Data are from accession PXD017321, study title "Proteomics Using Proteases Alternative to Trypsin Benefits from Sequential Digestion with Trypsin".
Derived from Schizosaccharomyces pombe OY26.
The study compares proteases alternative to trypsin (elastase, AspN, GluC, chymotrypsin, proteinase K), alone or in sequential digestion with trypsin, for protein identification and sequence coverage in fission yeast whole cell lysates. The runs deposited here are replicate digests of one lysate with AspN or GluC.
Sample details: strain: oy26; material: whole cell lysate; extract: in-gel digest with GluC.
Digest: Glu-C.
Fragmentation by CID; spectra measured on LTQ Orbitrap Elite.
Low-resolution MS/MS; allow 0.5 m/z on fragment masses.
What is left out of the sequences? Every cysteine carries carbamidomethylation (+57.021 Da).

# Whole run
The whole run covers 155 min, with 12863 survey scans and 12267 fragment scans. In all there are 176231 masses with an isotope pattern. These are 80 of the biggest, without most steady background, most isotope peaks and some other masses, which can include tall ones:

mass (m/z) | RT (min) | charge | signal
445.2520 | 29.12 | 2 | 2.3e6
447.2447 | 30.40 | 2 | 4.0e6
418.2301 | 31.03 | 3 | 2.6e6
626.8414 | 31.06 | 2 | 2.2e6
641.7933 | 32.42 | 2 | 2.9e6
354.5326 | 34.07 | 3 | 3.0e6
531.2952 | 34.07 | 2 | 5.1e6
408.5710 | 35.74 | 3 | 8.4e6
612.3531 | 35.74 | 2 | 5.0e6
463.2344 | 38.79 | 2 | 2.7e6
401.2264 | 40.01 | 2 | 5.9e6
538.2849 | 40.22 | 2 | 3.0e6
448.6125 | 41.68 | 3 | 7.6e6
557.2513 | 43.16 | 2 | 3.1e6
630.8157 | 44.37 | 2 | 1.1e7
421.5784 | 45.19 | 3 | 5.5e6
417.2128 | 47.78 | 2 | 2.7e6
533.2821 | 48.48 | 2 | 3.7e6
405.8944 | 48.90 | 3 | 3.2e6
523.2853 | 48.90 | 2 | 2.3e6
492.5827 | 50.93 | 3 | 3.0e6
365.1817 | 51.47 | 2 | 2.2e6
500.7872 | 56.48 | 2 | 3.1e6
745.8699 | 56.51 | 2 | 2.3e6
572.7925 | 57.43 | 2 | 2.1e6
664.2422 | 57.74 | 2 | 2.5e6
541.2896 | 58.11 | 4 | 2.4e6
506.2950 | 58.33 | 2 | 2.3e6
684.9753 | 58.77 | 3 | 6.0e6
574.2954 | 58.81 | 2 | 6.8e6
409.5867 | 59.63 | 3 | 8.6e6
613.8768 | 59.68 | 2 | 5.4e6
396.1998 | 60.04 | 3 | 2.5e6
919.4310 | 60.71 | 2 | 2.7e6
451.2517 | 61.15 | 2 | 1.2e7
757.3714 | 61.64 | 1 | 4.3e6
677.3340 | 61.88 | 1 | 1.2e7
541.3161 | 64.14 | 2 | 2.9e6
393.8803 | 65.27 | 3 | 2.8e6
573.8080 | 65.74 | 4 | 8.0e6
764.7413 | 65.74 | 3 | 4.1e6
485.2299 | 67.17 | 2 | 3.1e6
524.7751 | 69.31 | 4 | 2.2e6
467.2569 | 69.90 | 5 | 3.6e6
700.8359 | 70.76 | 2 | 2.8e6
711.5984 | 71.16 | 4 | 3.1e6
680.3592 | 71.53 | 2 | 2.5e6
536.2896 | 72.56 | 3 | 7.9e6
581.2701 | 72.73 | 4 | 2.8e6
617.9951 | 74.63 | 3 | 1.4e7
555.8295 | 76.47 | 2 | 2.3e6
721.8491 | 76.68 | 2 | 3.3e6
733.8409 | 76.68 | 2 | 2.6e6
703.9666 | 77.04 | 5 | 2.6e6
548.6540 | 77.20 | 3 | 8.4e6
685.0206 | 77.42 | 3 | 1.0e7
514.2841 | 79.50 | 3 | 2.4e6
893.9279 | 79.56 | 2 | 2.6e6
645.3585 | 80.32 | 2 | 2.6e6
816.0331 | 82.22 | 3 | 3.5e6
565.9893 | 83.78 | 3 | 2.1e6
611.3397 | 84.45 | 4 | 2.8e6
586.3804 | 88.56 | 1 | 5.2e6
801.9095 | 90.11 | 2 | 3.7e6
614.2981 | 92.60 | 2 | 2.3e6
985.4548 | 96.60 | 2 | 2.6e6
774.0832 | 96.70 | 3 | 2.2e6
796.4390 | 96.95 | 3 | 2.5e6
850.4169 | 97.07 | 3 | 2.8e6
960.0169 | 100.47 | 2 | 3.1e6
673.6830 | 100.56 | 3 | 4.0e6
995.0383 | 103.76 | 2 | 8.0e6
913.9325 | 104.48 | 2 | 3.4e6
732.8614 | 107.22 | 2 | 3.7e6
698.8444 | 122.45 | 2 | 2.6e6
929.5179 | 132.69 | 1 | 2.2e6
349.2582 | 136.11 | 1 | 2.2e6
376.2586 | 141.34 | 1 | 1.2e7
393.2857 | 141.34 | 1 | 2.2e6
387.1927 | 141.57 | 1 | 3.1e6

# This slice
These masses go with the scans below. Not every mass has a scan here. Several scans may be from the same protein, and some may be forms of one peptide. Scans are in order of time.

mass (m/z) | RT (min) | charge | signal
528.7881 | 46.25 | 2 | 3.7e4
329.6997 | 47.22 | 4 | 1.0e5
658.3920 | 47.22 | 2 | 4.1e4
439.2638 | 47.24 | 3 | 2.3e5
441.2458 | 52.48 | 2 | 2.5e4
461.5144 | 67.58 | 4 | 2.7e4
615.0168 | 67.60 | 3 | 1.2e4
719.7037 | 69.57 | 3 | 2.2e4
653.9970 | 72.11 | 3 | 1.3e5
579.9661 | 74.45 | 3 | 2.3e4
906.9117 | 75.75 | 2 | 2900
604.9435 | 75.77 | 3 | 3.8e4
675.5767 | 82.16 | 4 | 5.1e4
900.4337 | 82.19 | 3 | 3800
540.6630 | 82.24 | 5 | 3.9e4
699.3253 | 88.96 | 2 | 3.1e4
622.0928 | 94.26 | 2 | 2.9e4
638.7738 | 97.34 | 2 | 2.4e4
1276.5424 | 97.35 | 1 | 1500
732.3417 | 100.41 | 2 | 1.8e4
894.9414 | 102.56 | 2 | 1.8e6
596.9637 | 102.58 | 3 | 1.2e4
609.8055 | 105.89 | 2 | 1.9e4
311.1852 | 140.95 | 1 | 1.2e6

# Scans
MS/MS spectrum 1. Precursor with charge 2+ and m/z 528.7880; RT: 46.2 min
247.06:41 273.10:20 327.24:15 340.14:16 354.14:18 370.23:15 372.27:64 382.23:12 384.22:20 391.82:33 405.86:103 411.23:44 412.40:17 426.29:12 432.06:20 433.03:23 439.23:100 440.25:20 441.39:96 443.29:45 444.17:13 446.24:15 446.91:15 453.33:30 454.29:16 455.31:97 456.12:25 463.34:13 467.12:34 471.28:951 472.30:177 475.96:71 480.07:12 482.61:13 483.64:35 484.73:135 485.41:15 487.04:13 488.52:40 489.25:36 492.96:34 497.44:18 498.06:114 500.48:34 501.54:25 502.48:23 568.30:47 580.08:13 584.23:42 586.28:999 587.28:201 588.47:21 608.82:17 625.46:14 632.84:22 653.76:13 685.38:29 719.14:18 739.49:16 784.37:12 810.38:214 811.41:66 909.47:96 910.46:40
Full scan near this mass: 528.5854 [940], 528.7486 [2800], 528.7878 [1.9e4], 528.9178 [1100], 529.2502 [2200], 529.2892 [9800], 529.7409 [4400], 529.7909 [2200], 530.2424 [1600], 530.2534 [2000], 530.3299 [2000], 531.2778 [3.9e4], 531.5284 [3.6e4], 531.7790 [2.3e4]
Peak identities: {"247.06": "y2", "432.06": "y5", "489.25": "y6", "586.28": "y7", "685.38": "y8", "273.10": "b3", "372.27": "b4", "471.28": "b5", "810.38": "b10", "405.86": "b10²⁺", "909.47": "b11", "455.31": "b11²⁺", "453.33": "b5-H2O", "443.29": "a5", "472.30": "b5+i", "587.28": "y7+i", "811.41": "b10+i", "910.46": "b11+i"}
Candidate: SGKVVPGGGAVE
Confidence: near certain
Source protein: T-complex protein 1 subunit alpha (cct1, O94501)

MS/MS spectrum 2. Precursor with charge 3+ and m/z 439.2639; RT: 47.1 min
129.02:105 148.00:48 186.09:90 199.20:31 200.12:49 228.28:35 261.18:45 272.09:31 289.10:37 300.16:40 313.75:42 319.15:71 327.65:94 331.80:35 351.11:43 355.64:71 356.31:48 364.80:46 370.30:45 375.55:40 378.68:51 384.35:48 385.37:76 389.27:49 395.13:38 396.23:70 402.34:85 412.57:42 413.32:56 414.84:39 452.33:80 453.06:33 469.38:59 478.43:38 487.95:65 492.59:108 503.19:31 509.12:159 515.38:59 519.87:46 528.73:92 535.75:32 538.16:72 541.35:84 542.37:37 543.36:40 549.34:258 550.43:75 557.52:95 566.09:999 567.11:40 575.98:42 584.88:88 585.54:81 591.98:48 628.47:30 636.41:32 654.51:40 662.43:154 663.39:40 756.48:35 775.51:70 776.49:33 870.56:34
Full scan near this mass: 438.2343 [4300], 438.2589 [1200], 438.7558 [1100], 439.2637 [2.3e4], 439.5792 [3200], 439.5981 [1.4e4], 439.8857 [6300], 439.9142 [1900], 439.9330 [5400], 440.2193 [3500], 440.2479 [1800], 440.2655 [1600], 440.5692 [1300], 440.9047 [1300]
Peak identities: {"261.18": "y2", "389.27": "y3", "549.34": "y4", "662.43": "y5", "331.80": "y5²⁺", "775.51": "y6", "452.33": "y7²⁺", "509.12": "y8²⁺", "566.09": "y9²⁺", "186.09": "b2", "300.16": "b3", "413.32": "b4", "541.35": "b5", "654.51": "b6", "327.65": "b6²⁺", "528.73": "b9²⁺", "584.88": "b10²⁺", "542.37": "b5+i", "550.43": "y4+i", "663.39": "y5+i", "776.49": "y6+i"}
Candidate: GKNIKIICKIE
Confidence: near certain
Source protein: Pyruvate kinase (pyk1, Q10208)

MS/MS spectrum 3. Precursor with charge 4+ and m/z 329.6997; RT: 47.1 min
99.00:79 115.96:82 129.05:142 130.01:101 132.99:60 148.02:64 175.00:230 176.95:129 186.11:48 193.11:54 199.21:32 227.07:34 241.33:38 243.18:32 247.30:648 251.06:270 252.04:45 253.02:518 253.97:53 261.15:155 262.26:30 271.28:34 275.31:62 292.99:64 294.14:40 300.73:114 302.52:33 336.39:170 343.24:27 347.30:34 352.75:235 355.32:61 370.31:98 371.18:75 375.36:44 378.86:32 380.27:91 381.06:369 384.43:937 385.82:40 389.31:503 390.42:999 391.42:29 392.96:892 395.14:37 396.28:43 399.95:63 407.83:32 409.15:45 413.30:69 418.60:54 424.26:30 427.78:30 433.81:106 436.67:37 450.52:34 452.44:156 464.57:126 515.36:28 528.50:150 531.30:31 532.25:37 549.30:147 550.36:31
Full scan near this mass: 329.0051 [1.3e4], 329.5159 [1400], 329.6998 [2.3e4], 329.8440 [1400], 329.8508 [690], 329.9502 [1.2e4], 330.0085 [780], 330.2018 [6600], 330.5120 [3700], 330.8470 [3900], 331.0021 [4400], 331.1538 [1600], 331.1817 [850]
The same neutral mass as scan 2, at another charge and at about the same time. Shared peaks include that scan's b2, b4, b9²⁺, y2, y3, y4 and y7²⁺.
Peak identities: {"148.02": "y1", "261.15": "y2", "389.31": "y3", "549.30": "y4", "452.44": "y7²⁺", "186.11": "b2", "413.30": "b4", "384.43": "b7²⁺", "464.57": "b8²⁺", "528.50": "b9²⁺", "352.75": "b9³⁺", "390.42": "b10³⁺", "550.36": "y4+i"}
Candidate: GKNIKIICKIE
Confidence: near certain
Source protein: Pyruvate kinase (pyk1, Q10208)

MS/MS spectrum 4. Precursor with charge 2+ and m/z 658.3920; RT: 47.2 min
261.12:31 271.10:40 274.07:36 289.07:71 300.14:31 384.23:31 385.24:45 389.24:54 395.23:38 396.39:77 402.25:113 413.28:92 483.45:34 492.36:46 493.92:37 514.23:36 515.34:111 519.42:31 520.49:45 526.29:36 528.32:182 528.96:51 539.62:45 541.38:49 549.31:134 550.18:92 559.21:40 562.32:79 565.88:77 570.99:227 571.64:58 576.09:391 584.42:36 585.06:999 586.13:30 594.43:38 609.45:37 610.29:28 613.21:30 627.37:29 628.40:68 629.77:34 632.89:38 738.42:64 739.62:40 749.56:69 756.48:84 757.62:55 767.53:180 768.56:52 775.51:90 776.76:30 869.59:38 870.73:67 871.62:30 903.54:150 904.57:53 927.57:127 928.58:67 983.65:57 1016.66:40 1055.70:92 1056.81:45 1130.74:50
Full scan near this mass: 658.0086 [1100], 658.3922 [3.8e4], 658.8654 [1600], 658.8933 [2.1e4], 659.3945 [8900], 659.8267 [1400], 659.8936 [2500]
Same neutral mass as scan 3, at another charge and at about the same time. Shared peaks include scan 3's b4, b9²⁺, y2, y3 and y4.
Peak identities: {"261.12": "y2", "389.24": "y3", "549.31": "y4", "775.51": "y6", "903.54": "y7", "1016.66": "y8", "1130.74": "y9", "565.88": "y9²⁺", "300.14": "b3", "413.28": "b4", "541.38": "b5", "767.53": "b7", "927.57": "b8", "1055.70": "b9", "528.32": "b9²⁺", "585.06": "b10²⁺", "395.23": "b4-H2O", "396.39": "b4-NH3", "749.56": "b7-H2O", "576.09": "b10-H2O²⁺", "385.24": "a4", "768.56": "b7+i", "904.57": "y7+i", "928.58": "b8+i", "1056.81": "b9+i"}
Candidate: GKNIKIICKIE
Confidence: near certain
Source protein: Pyruvate kinase (pyk1, Q10208)

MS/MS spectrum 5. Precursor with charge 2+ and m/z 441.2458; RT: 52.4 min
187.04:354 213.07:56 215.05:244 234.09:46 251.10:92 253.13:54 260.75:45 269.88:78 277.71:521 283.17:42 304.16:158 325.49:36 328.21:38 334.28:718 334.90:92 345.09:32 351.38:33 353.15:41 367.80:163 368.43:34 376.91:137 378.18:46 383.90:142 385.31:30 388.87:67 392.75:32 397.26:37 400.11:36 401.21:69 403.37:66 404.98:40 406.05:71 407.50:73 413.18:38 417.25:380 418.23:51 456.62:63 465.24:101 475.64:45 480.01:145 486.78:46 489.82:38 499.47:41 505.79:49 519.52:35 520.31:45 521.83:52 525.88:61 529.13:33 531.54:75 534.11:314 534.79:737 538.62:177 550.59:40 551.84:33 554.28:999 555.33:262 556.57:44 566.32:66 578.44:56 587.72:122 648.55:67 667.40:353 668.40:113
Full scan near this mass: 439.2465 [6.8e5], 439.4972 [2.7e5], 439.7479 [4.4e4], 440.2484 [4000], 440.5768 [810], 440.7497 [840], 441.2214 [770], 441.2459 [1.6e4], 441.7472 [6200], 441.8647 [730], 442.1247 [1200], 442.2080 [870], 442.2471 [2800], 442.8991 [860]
Peak identities: {"304.16": "y2", "417.25": "y3", "554.28": "y4", "277.71": "y4²⁺", "667.40": "y5", "334.28": "y5²⁺", "383.90": "y6²⁺", "215.05": "b2", "328.21": "b3", "465.24": "b4", "367.80": "b6²⁺", "187.04": "a2", "418.23": "y3+i", "555.33": "y4+i", "668.40": "y5+i"}
Candidate: DVIHIRE
Confidence: near certain
Source protein: Pyruvate kinase (pyk1, Q10208)

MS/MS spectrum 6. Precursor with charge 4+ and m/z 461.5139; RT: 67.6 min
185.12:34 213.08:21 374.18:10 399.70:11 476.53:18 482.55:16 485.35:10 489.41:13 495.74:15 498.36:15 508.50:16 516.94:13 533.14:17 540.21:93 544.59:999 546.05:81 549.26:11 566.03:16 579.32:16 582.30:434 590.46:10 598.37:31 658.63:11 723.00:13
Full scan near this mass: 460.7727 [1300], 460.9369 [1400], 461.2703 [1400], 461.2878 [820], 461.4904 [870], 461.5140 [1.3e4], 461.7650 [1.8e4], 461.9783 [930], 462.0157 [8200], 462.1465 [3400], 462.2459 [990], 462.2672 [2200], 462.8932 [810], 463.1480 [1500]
Peak identities: {"544.59": "y14³⁺", "213.08": "b2", "185.12": "a2", "582.30": "y15³⁺ or b11-H2O²⁺"}
Candidate: VLGEEGKNIKIICKIE
Confidence: near certain
Source protein: Pyruvate kinase (pyk1, Q10208)

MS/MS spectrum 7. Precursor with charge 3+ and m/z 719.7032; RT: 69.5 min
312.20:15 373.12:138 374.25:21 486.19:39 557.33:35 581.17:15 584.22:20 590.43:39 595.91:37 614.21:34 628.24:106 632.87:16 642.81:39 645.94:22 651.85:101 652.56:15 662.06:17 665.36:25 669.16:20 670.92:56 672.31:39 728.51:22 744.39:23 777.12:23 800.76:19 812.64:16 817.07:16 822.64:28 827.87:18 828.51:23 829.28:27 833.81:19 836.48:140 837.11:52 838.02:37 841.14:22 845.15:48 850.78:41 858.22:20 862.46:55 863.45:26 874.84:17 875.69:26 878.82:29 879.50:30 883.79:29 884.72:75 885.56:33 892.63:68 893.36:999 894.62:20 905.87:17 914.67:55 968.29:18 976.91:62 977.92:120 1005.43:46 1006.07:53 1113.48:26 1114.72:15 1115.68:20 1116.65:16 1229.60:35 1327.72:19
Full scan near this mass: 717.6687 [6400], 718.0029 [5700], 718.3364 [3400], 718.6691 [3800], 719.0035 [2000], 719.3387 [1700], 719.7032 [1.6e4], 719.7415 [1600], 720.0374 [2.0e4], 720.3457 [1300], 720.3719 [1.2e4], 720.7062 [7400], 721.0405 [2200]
Peak identities: -
Candidate: unknown

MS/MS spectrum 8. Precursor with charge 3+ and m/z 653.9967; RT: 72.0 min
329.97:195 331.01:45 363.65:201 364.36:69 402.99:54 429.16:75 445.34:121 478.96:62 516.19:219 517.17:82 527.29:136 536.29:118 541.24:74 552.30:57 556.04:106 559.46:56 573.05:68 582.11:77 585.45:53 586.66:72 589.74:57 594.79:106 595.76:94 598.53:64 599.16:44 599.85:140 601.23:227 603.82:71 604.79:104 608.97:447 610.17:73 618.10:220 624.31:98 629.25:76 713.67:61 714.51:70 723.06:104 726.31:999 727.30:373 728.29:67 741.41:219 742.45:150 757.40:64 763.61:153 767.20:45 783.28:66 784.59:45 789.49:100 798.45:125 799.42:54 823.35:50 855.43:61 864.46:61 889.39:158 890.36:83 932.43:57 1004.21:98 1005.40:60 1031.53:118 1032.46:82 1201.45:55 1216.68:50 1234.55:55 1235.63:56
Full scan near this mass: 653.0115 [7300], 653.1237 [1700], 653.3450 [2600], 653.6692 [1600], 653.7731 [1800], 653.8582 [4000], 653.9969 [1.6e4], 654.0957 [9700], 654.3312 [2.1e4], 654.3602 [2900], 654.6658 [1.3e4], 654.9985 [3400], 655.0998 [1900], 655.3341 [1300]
Peak identities: {"429.16": "y4", "516.19": "y5", "629.25": "y6", "726.31": "y7", "363.65": "y7²⁺", "889.39": "y8", "445.34": "y8²⁺", "541.24": "b5", "741.41": "b7", "798.45": "b8", "855.43": "b9", "478.96": "b10²⁺", "536.29": "b11²⁺", "1234.55": "b12", "618.10": "b12²⁺", "723.06": "b14²⁺", "1201.45": "y12-H2O", "601.23": "y12-H2O²⁺", "624.31": "b6-H2O", "527.29": "b11-H2O²⁺", "1216.68": "b12-H2O", "608.97": "b12-H2O²⁺", "757.40": "b15-H2O²⁺", "517.17": "y5+i", "727.30": "y7+i", "799.42": "b8+i", "890.36": "y8+i"}
Candidate: IRTGLTVGGTDYPISSGHE
Confidence: near certain
Source protein: Pyruvate kinase (pyk1, Q10208)

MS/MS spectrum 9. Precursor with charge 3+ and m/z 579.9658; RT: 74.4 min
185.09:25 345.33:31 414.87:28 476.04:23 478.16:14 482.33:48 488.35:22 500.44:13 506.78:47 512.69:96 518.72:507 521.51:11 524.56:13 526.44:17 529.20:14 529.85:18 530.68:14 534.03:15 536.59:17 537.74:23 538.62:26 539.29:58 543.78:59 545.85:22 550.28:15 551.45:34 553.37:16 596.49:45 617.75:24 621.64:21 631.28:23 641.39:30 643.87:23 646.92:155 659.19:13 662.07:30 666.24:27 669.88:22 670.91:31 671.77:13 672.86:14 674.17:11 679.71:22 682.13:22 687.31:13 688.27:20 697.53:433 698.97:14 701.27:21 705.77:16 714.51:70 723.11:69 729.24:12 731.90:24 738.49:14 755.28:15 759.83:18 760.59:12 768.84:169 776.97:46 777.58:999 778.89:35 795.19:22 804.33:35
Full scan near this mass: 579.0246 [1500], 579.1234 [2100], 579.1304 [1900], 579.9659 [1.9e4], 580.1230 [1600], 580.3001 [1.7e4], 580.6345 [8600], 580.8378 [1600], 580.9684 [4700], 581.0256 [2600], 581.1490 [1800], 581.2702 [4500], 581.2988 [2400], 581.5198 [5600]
Peak identities: {"414.87": "y7²⁺", "488.35": "y8²⁺", "596.49": "y10²⁺", "646.92": "y11²⁺", "697.53": "y12²⁺", "777.58": "y13²⁺", "518.72": "y13³⁺", "185.09": "b2", "512.69": "y13-H2O³⁺", "768.84": "y13-NH3²⁺ or y13-H2O²⁺"}
Candidate: AICTTDTFPKLVSRE
Confidence: near certain
Source protein: Arginine biosynthesis bifunctional protein ArgJ, mitochondrial (SPBC1271.14, O94346)

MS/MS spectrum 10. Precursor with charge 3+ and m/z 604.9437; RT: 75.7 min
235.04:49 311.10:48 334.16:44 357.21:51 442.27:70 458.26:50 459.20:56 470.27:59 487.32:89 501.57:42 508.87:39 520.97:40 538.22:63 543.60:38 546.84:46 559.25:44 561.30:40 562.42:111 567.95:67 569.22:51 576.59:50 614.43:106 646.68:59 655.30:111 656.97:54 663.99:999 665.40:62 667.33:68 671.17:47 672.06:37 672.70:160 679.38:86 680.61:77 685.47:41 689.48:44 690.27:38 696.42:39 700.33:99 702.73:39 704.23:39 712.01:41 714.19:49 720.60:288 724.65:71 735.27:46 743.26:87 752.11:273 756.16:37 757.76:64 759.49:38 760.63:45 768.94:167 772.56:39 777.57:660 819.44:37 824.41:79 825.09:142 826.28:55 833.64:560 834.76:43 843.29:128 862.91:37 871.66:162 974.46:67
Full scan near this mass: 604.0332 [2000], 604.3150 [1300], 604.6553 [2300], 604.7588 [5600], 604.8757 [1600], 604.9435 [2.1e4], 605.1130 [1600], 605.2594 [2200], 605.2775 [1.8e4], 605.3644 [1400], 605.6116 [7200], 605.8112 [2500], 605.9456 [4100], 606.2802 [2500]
Peak identities: {"311.10": "y2", "679.38": "y6", "614.43": "y10²⁺", "663.99": "y11²⁺", "720.60": "y12²⁺", "777.57": "y13²⁺", "843.29": "y14²⁺", "562.42": "y14³⁺", "871.66": "y15²⁺", "487.32": "b5", "752.11": "b14²⁺", "833.64": "b15²⁺", "743.26": "b14-H2O²⁺ or b14-NH3²⁺"}
Candidate: AGMNIVRMNFSHGSYE
Confidence: near certain
Source protein: Pyruvate kinase (pyk1, Q10208)

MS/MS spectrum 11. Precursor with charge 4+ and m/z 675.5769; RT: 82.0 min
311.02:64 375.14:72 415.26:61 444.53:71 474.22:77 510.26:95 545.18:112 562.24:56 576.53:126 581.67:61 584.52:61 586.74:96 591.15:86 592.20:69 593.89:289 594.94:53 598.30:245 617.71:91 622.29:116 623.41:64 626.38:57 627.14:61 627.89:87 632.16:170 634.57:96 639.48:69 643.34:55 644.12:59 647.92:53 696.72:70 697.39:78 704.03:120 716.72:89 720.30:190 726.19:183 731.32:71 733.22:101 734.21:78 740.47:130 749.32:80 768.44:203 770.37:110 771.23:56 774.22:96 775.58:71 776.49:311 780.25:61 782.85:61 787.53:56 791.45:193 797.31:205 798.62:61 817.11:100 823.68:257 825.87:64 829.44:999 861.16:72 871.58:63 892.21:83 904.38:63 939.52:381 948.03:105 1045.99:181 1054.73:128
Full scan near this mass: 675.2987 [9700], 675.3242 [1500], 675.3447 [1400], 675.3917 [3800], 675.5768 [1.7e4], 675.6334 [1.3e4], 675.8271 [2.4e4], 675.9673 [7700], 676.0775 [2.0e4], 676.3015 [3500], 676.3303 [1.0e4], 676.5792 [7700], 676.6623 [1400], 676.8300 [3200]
Peak identities: {"311.02": "y2", "720.30": "y12²⁺", "733.22": "y19³⁺", "829.44": "y21³⁺", "375.14": "b3", "1054.73": "b18²⁺", "749.32": "b19³⁺", "797.31": "b21³⁺", "598.30": "b5-H2O", "768.44": "y13-H2O²⁺ or b20³⁺"}
Candidate: TLCKLRDAGMNIVRMNFSHGSYE
Confidence: near certain
Source protein: Pyruvate kinase (pyk1, Q10208)

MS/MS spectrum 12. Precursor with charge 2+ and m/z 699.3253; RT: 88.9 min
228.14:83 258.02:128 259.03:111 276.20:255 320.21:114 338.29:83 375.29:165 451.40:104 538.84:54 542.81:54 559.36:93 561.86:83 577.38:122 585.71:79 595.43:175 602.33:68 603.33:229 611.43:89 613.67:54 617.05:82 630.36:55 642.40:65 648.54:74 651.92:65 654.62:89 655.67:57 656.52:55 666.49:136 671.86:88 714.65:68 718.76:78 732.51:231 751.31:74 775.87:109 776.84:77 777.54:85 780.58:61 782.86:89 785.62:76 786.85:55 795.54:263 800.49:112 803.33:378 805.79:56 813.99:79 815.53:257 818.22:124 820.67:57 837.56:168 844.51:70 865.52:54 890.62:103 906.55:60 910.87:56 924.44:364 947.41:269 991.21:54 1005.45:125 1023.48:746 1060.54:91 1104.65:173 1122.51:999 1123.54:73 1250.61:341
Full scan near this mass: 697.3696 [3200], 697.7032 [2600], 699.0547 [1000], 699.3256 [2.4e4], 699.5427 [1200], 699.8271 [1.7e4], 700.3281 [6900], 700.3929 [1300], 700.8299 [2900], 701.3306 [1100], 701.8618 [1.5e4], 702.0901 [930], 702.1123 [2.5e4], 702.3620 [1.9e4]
Peak identities: {"276.20": "y2", "375.29": "y3", "603.33": "y5", "732.51": "y6", "803.33": "y7", "890.62": "y8", "947.41": "y9", "1060.54": "y10", "338.29": "b3", "451.40": "b4", "595.43": "b6", "666.49": "b7", "795.54": "b8", "924.44": "b9", "1023.48": "b10", "1122.51": "b11", "1250.61": "b12", "785.62": "y7-H2O", "320.21": "b3-H2O", "577.38": "b6-H2O", "648.54": "b7-H2O", "777.54": "b8-H2O", "906.55": "b9-H2O", "1005.45": "b10-H2O", "1104.65": "b11-H2O", "1123.54": "b11+i"}
Candidate: SSYLGSAEEVVQE
Confidence: near certain
Source protein: T-complex protein 1 subunit alpha (cct1, O94501)

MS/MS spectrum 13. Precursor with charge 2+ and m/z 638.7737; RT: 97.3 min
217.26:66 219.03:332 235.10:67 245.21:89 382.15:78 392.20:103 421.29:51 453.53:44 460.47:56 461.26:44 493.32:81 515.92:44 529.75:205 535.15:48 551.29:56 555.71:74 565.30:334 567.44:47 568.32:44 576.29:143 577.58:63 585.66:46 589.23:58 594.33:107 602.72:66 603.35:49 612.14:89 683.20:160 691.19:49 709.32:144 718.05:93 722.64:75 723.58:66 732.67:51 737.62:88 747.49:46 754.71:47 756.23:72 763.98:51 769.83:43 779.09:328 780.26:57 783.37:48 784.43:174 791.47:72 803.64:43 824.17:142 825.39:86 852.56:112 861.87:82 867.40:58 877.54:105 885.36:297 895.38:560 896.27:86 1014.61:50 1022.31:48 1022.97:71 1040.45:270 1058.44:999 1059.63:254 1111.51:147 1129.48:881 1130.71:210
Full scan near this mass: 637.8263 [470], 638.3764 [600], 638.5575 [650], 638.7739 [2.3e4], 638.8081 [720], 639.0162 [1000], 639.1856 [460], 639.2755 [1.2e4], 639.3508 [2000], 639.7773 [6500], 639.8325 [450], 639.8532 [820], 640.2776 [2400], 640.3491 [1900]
Peak identities: {"219.03": "y2", "382.15": "y3", "683.20": "y6", "784.43": "y7", "885.36": "y8", "245.21": "b2", "392.20": "b3", "493.32": "b4", "594.33": "b5", "709.32": "b6", "895.38": "b8", "1058.44": "b9", "1129.48": "b10", "576.29": "b5-H2O", "1040.45": "b9-H2O", "1111.51": "b10-H2O", "217.26": "a2", "896.27": "b8+i", "1059.63": "b9+i"}
Candidate: MIFTTDDAYAE
Confidence: near certain
Source protein: Pyruvate kinase (pyk1, Q10208)

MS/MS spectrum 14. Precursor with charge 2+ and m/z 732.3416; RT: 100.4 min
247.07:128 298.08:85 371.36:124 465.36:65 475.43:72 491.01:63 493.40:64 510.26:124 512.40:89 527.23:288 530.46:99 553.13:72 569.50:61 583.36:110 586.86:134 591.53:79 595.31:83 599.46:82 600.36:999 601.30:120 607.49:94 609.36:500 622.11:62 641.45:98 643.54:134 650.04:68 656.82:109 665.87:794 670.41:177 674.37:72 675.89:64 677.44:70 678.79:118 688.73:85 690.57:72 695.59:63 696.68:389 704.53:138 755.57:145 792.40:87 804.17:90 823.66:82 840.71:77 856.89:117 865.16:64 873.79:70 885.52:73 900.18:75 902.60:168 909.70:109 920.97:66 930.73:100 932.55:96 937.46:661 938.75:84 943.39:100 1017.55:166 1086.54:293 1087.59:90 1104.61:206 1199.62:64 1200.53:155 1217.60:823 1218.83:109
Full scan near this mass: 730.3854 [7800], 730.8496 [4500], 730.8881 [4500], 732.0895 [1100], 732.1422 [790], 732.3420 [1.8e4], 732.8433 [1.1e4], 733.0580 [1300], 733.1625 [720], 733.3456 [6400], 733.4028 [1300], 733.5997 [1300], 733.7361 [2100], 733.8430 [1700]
Peak identities: {"247.07": "y2", "823.66": "y7", "937.46": "y8", "371.36": "b3", "527.23": "b5", "641.45": "b6", "755.57": "b7", "902.60": "b8", "1017.55": "b9", "1104.61": "b10", "1217.60": "b11", "510.26": "b5-NH3", "885.52": "b8-NH3", "1086.54": "b10-H2O", "1199.62": "b11-H2O", "1200.53": "b11-NH3", "1087.59": "b10-H2O+i"}
Candidate: NQQGVNNFDSILD
Confidence: near certain
Source protein: Pyruvate kinase (pyk1, Q10208)

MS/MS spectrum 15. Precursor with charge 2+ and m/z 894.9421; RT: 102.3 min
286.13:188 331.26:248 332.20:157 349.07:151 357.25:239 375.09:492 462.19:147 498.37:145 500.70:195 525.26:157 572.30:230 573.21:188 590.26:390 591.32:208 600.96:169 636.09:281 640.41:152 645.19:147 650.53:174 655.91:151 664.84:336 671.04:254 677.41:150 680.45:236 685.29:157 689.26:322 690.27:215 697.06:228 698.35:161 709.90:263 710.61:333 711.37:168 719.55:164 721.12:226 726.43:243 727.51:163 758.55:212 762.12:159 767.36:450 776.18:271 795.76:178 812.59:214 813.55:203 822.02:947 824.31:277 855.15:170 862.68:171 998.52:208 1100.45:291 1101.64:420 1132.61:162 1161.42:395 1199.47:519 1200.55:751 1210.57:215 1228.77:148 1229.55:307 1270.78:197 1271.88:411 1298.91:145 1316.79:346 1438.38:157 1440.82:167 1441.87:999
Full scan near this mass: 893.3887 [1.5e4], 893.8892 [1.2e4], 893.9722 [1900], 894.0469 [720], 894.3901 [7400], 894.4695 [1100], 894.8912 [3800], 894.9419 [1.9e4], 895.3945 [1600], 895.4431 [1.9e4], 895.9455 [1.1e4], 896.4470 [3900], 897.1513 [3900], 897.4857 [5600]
Peak identities: {"349.07": "y3", "462.19": "y4", "590.26": "y6", "689.26": "y7", "375.09": "b4", "1100.45": "b10", "1199.47": "b11", "1440.82": "b14", "1210.57": "y11-H2O"}
Candidate: [Acetyl]-SSSAVSPKQWVAGLNSE
Confidence: very likely
Source protein: Pyruvate kinase (pyk1, Q10208)

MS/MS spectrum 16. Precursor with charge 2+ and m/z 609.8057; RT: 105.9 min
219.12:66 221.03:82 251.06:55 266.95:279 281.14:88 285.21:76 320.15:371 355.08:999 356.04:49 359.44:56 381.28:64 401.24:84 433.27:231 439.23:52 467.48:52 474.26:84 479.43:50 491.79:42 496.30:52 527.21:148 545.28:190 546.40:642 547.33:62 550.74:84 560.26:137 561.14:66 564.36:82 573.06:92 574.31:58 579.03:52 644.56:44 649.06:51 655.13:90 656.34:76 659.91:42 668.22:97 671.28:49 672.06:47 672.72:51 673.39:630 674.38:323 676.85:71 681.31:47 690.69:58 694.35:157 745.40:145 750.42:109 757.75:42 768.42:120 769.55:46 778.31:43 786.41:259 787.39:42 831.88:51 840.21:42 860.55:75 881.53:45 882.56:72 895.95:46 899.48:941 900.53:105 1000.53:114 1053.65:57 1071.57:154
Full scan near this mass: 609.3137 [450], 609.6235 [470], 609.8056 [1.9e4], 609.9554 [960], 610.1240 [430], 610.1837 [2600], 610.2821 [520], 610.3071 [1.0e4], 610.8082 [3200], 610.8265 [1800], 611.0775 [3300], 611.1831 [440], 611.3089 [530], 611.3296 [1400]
Peak identities: {"219.12": "y2", "320.15": "y3", "433.27": "y4", "546.40": "y5", "674.38": "y6", "745.40": "y7", "860.55": "y8", "474.26": "b5", "545.28": "b6", "673.39": "b7", "786.41": "b8", "899.48": "b9", "1000.53": "b10", "1071.57": "b11", "527.21": "b6-H2O", "768.42": "b8-H2O", "881.53": "b9-H2O", "1053.65": "b11-H2O", "547.33": "y5+i", "769.55": "b8-H2O+i", "787.39": "b8+i", "900.53": "b9+i"}
Candidate: GGLMDAQLITAE
Confidence: near certain
Source protein: Arginine biosynthesis bifunctional protein ArgJ, mitochondrial (SPBC1271.14, O94346)

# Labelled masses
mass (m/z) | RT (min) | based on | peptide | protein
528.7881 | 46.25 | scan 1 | SGKVVPGGGAVE | cct1
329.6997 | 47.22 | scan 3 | GKNIKIICKIE | pyk1
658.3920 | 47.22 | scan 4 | GKNIKIICKIE | pyk1
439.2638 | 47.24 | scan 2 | GKNIKIICKIE | pyk1
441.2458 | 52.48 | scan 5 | DVIHIRE | pyk1
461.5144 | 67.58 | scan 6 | VLGEEGKNIKIICKIE | pyk1
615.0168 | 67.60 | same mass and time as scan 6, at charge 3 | VLGEEGKNIKIICKIE | pyk1
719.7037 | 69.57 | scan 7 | unassigned | -
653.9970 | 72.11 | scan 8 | IRTGLTVGGTDYPISSGHE | pyk1
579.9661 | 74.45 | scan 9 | AICTTDTFPKLVSRE | SPBC1271.14
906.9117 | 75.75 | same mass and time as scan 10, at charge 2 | AGMNIVRMNFSHGSYE | pyk1
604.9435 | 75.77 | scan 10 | AGMNIVRMNFSHGSYE | pyk1
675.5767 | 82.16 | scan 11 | TLCKLRDAGMNIVRMNFSHGSYE | pyk1
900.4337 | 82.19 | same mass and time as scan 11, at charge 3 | TLCKLRDAGMNIVRMNFSHGSYE | pyk1
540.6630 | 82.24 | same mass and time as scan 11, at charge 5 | TLCKLRDAGMNIVRMNFSHGSYE | pyk1
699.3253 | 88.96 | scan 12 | SSYLGSAEEVVQE | cct1
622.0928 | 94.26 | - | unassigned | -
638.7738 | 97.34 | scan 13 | MIFTTDDAYAE | pyk1
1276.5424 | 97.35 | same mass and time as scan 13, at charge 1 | MIFTTDDAYAE | pyk1
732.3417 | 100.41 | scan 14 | NQQGVNNFDSILD | pyk1
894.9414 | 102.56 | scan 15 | [Acetyl]-SSSAVSPKQWVAGLNSE | pyk1
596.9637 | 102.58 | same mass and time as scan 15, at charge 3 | [Acetyl]-SSSAVSPKQWVAGLNSE | pyk1
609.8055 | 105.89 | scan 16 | GGLMDAQLITAE | SPBC1271.14
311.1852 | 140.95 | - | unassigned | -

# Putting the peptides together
- Scans 1 and 12: 2 peptides of T-complex protein 1 subunit alpha (cct1, O94501). These scans cover residues 347-359 and 410-421 of its 556 residues.
- Scans 2, 3, 4, 5, 6, 8, 10, 11, 13, 14 and 15: 9 peptides of Pyruvate kinase (pyk1, Q10208). These scans cover residues 2-18, 43-65, 97-126 and 227-262 of its 509 residues.
- Scans 9 and 16: 2 peptides of Arginine biosynthesis bifunctional protein ArgJ, mitochondrial (SPBC1271.14, O94346). These scans cover residues 112-123 and 186-200 of its 445 residues.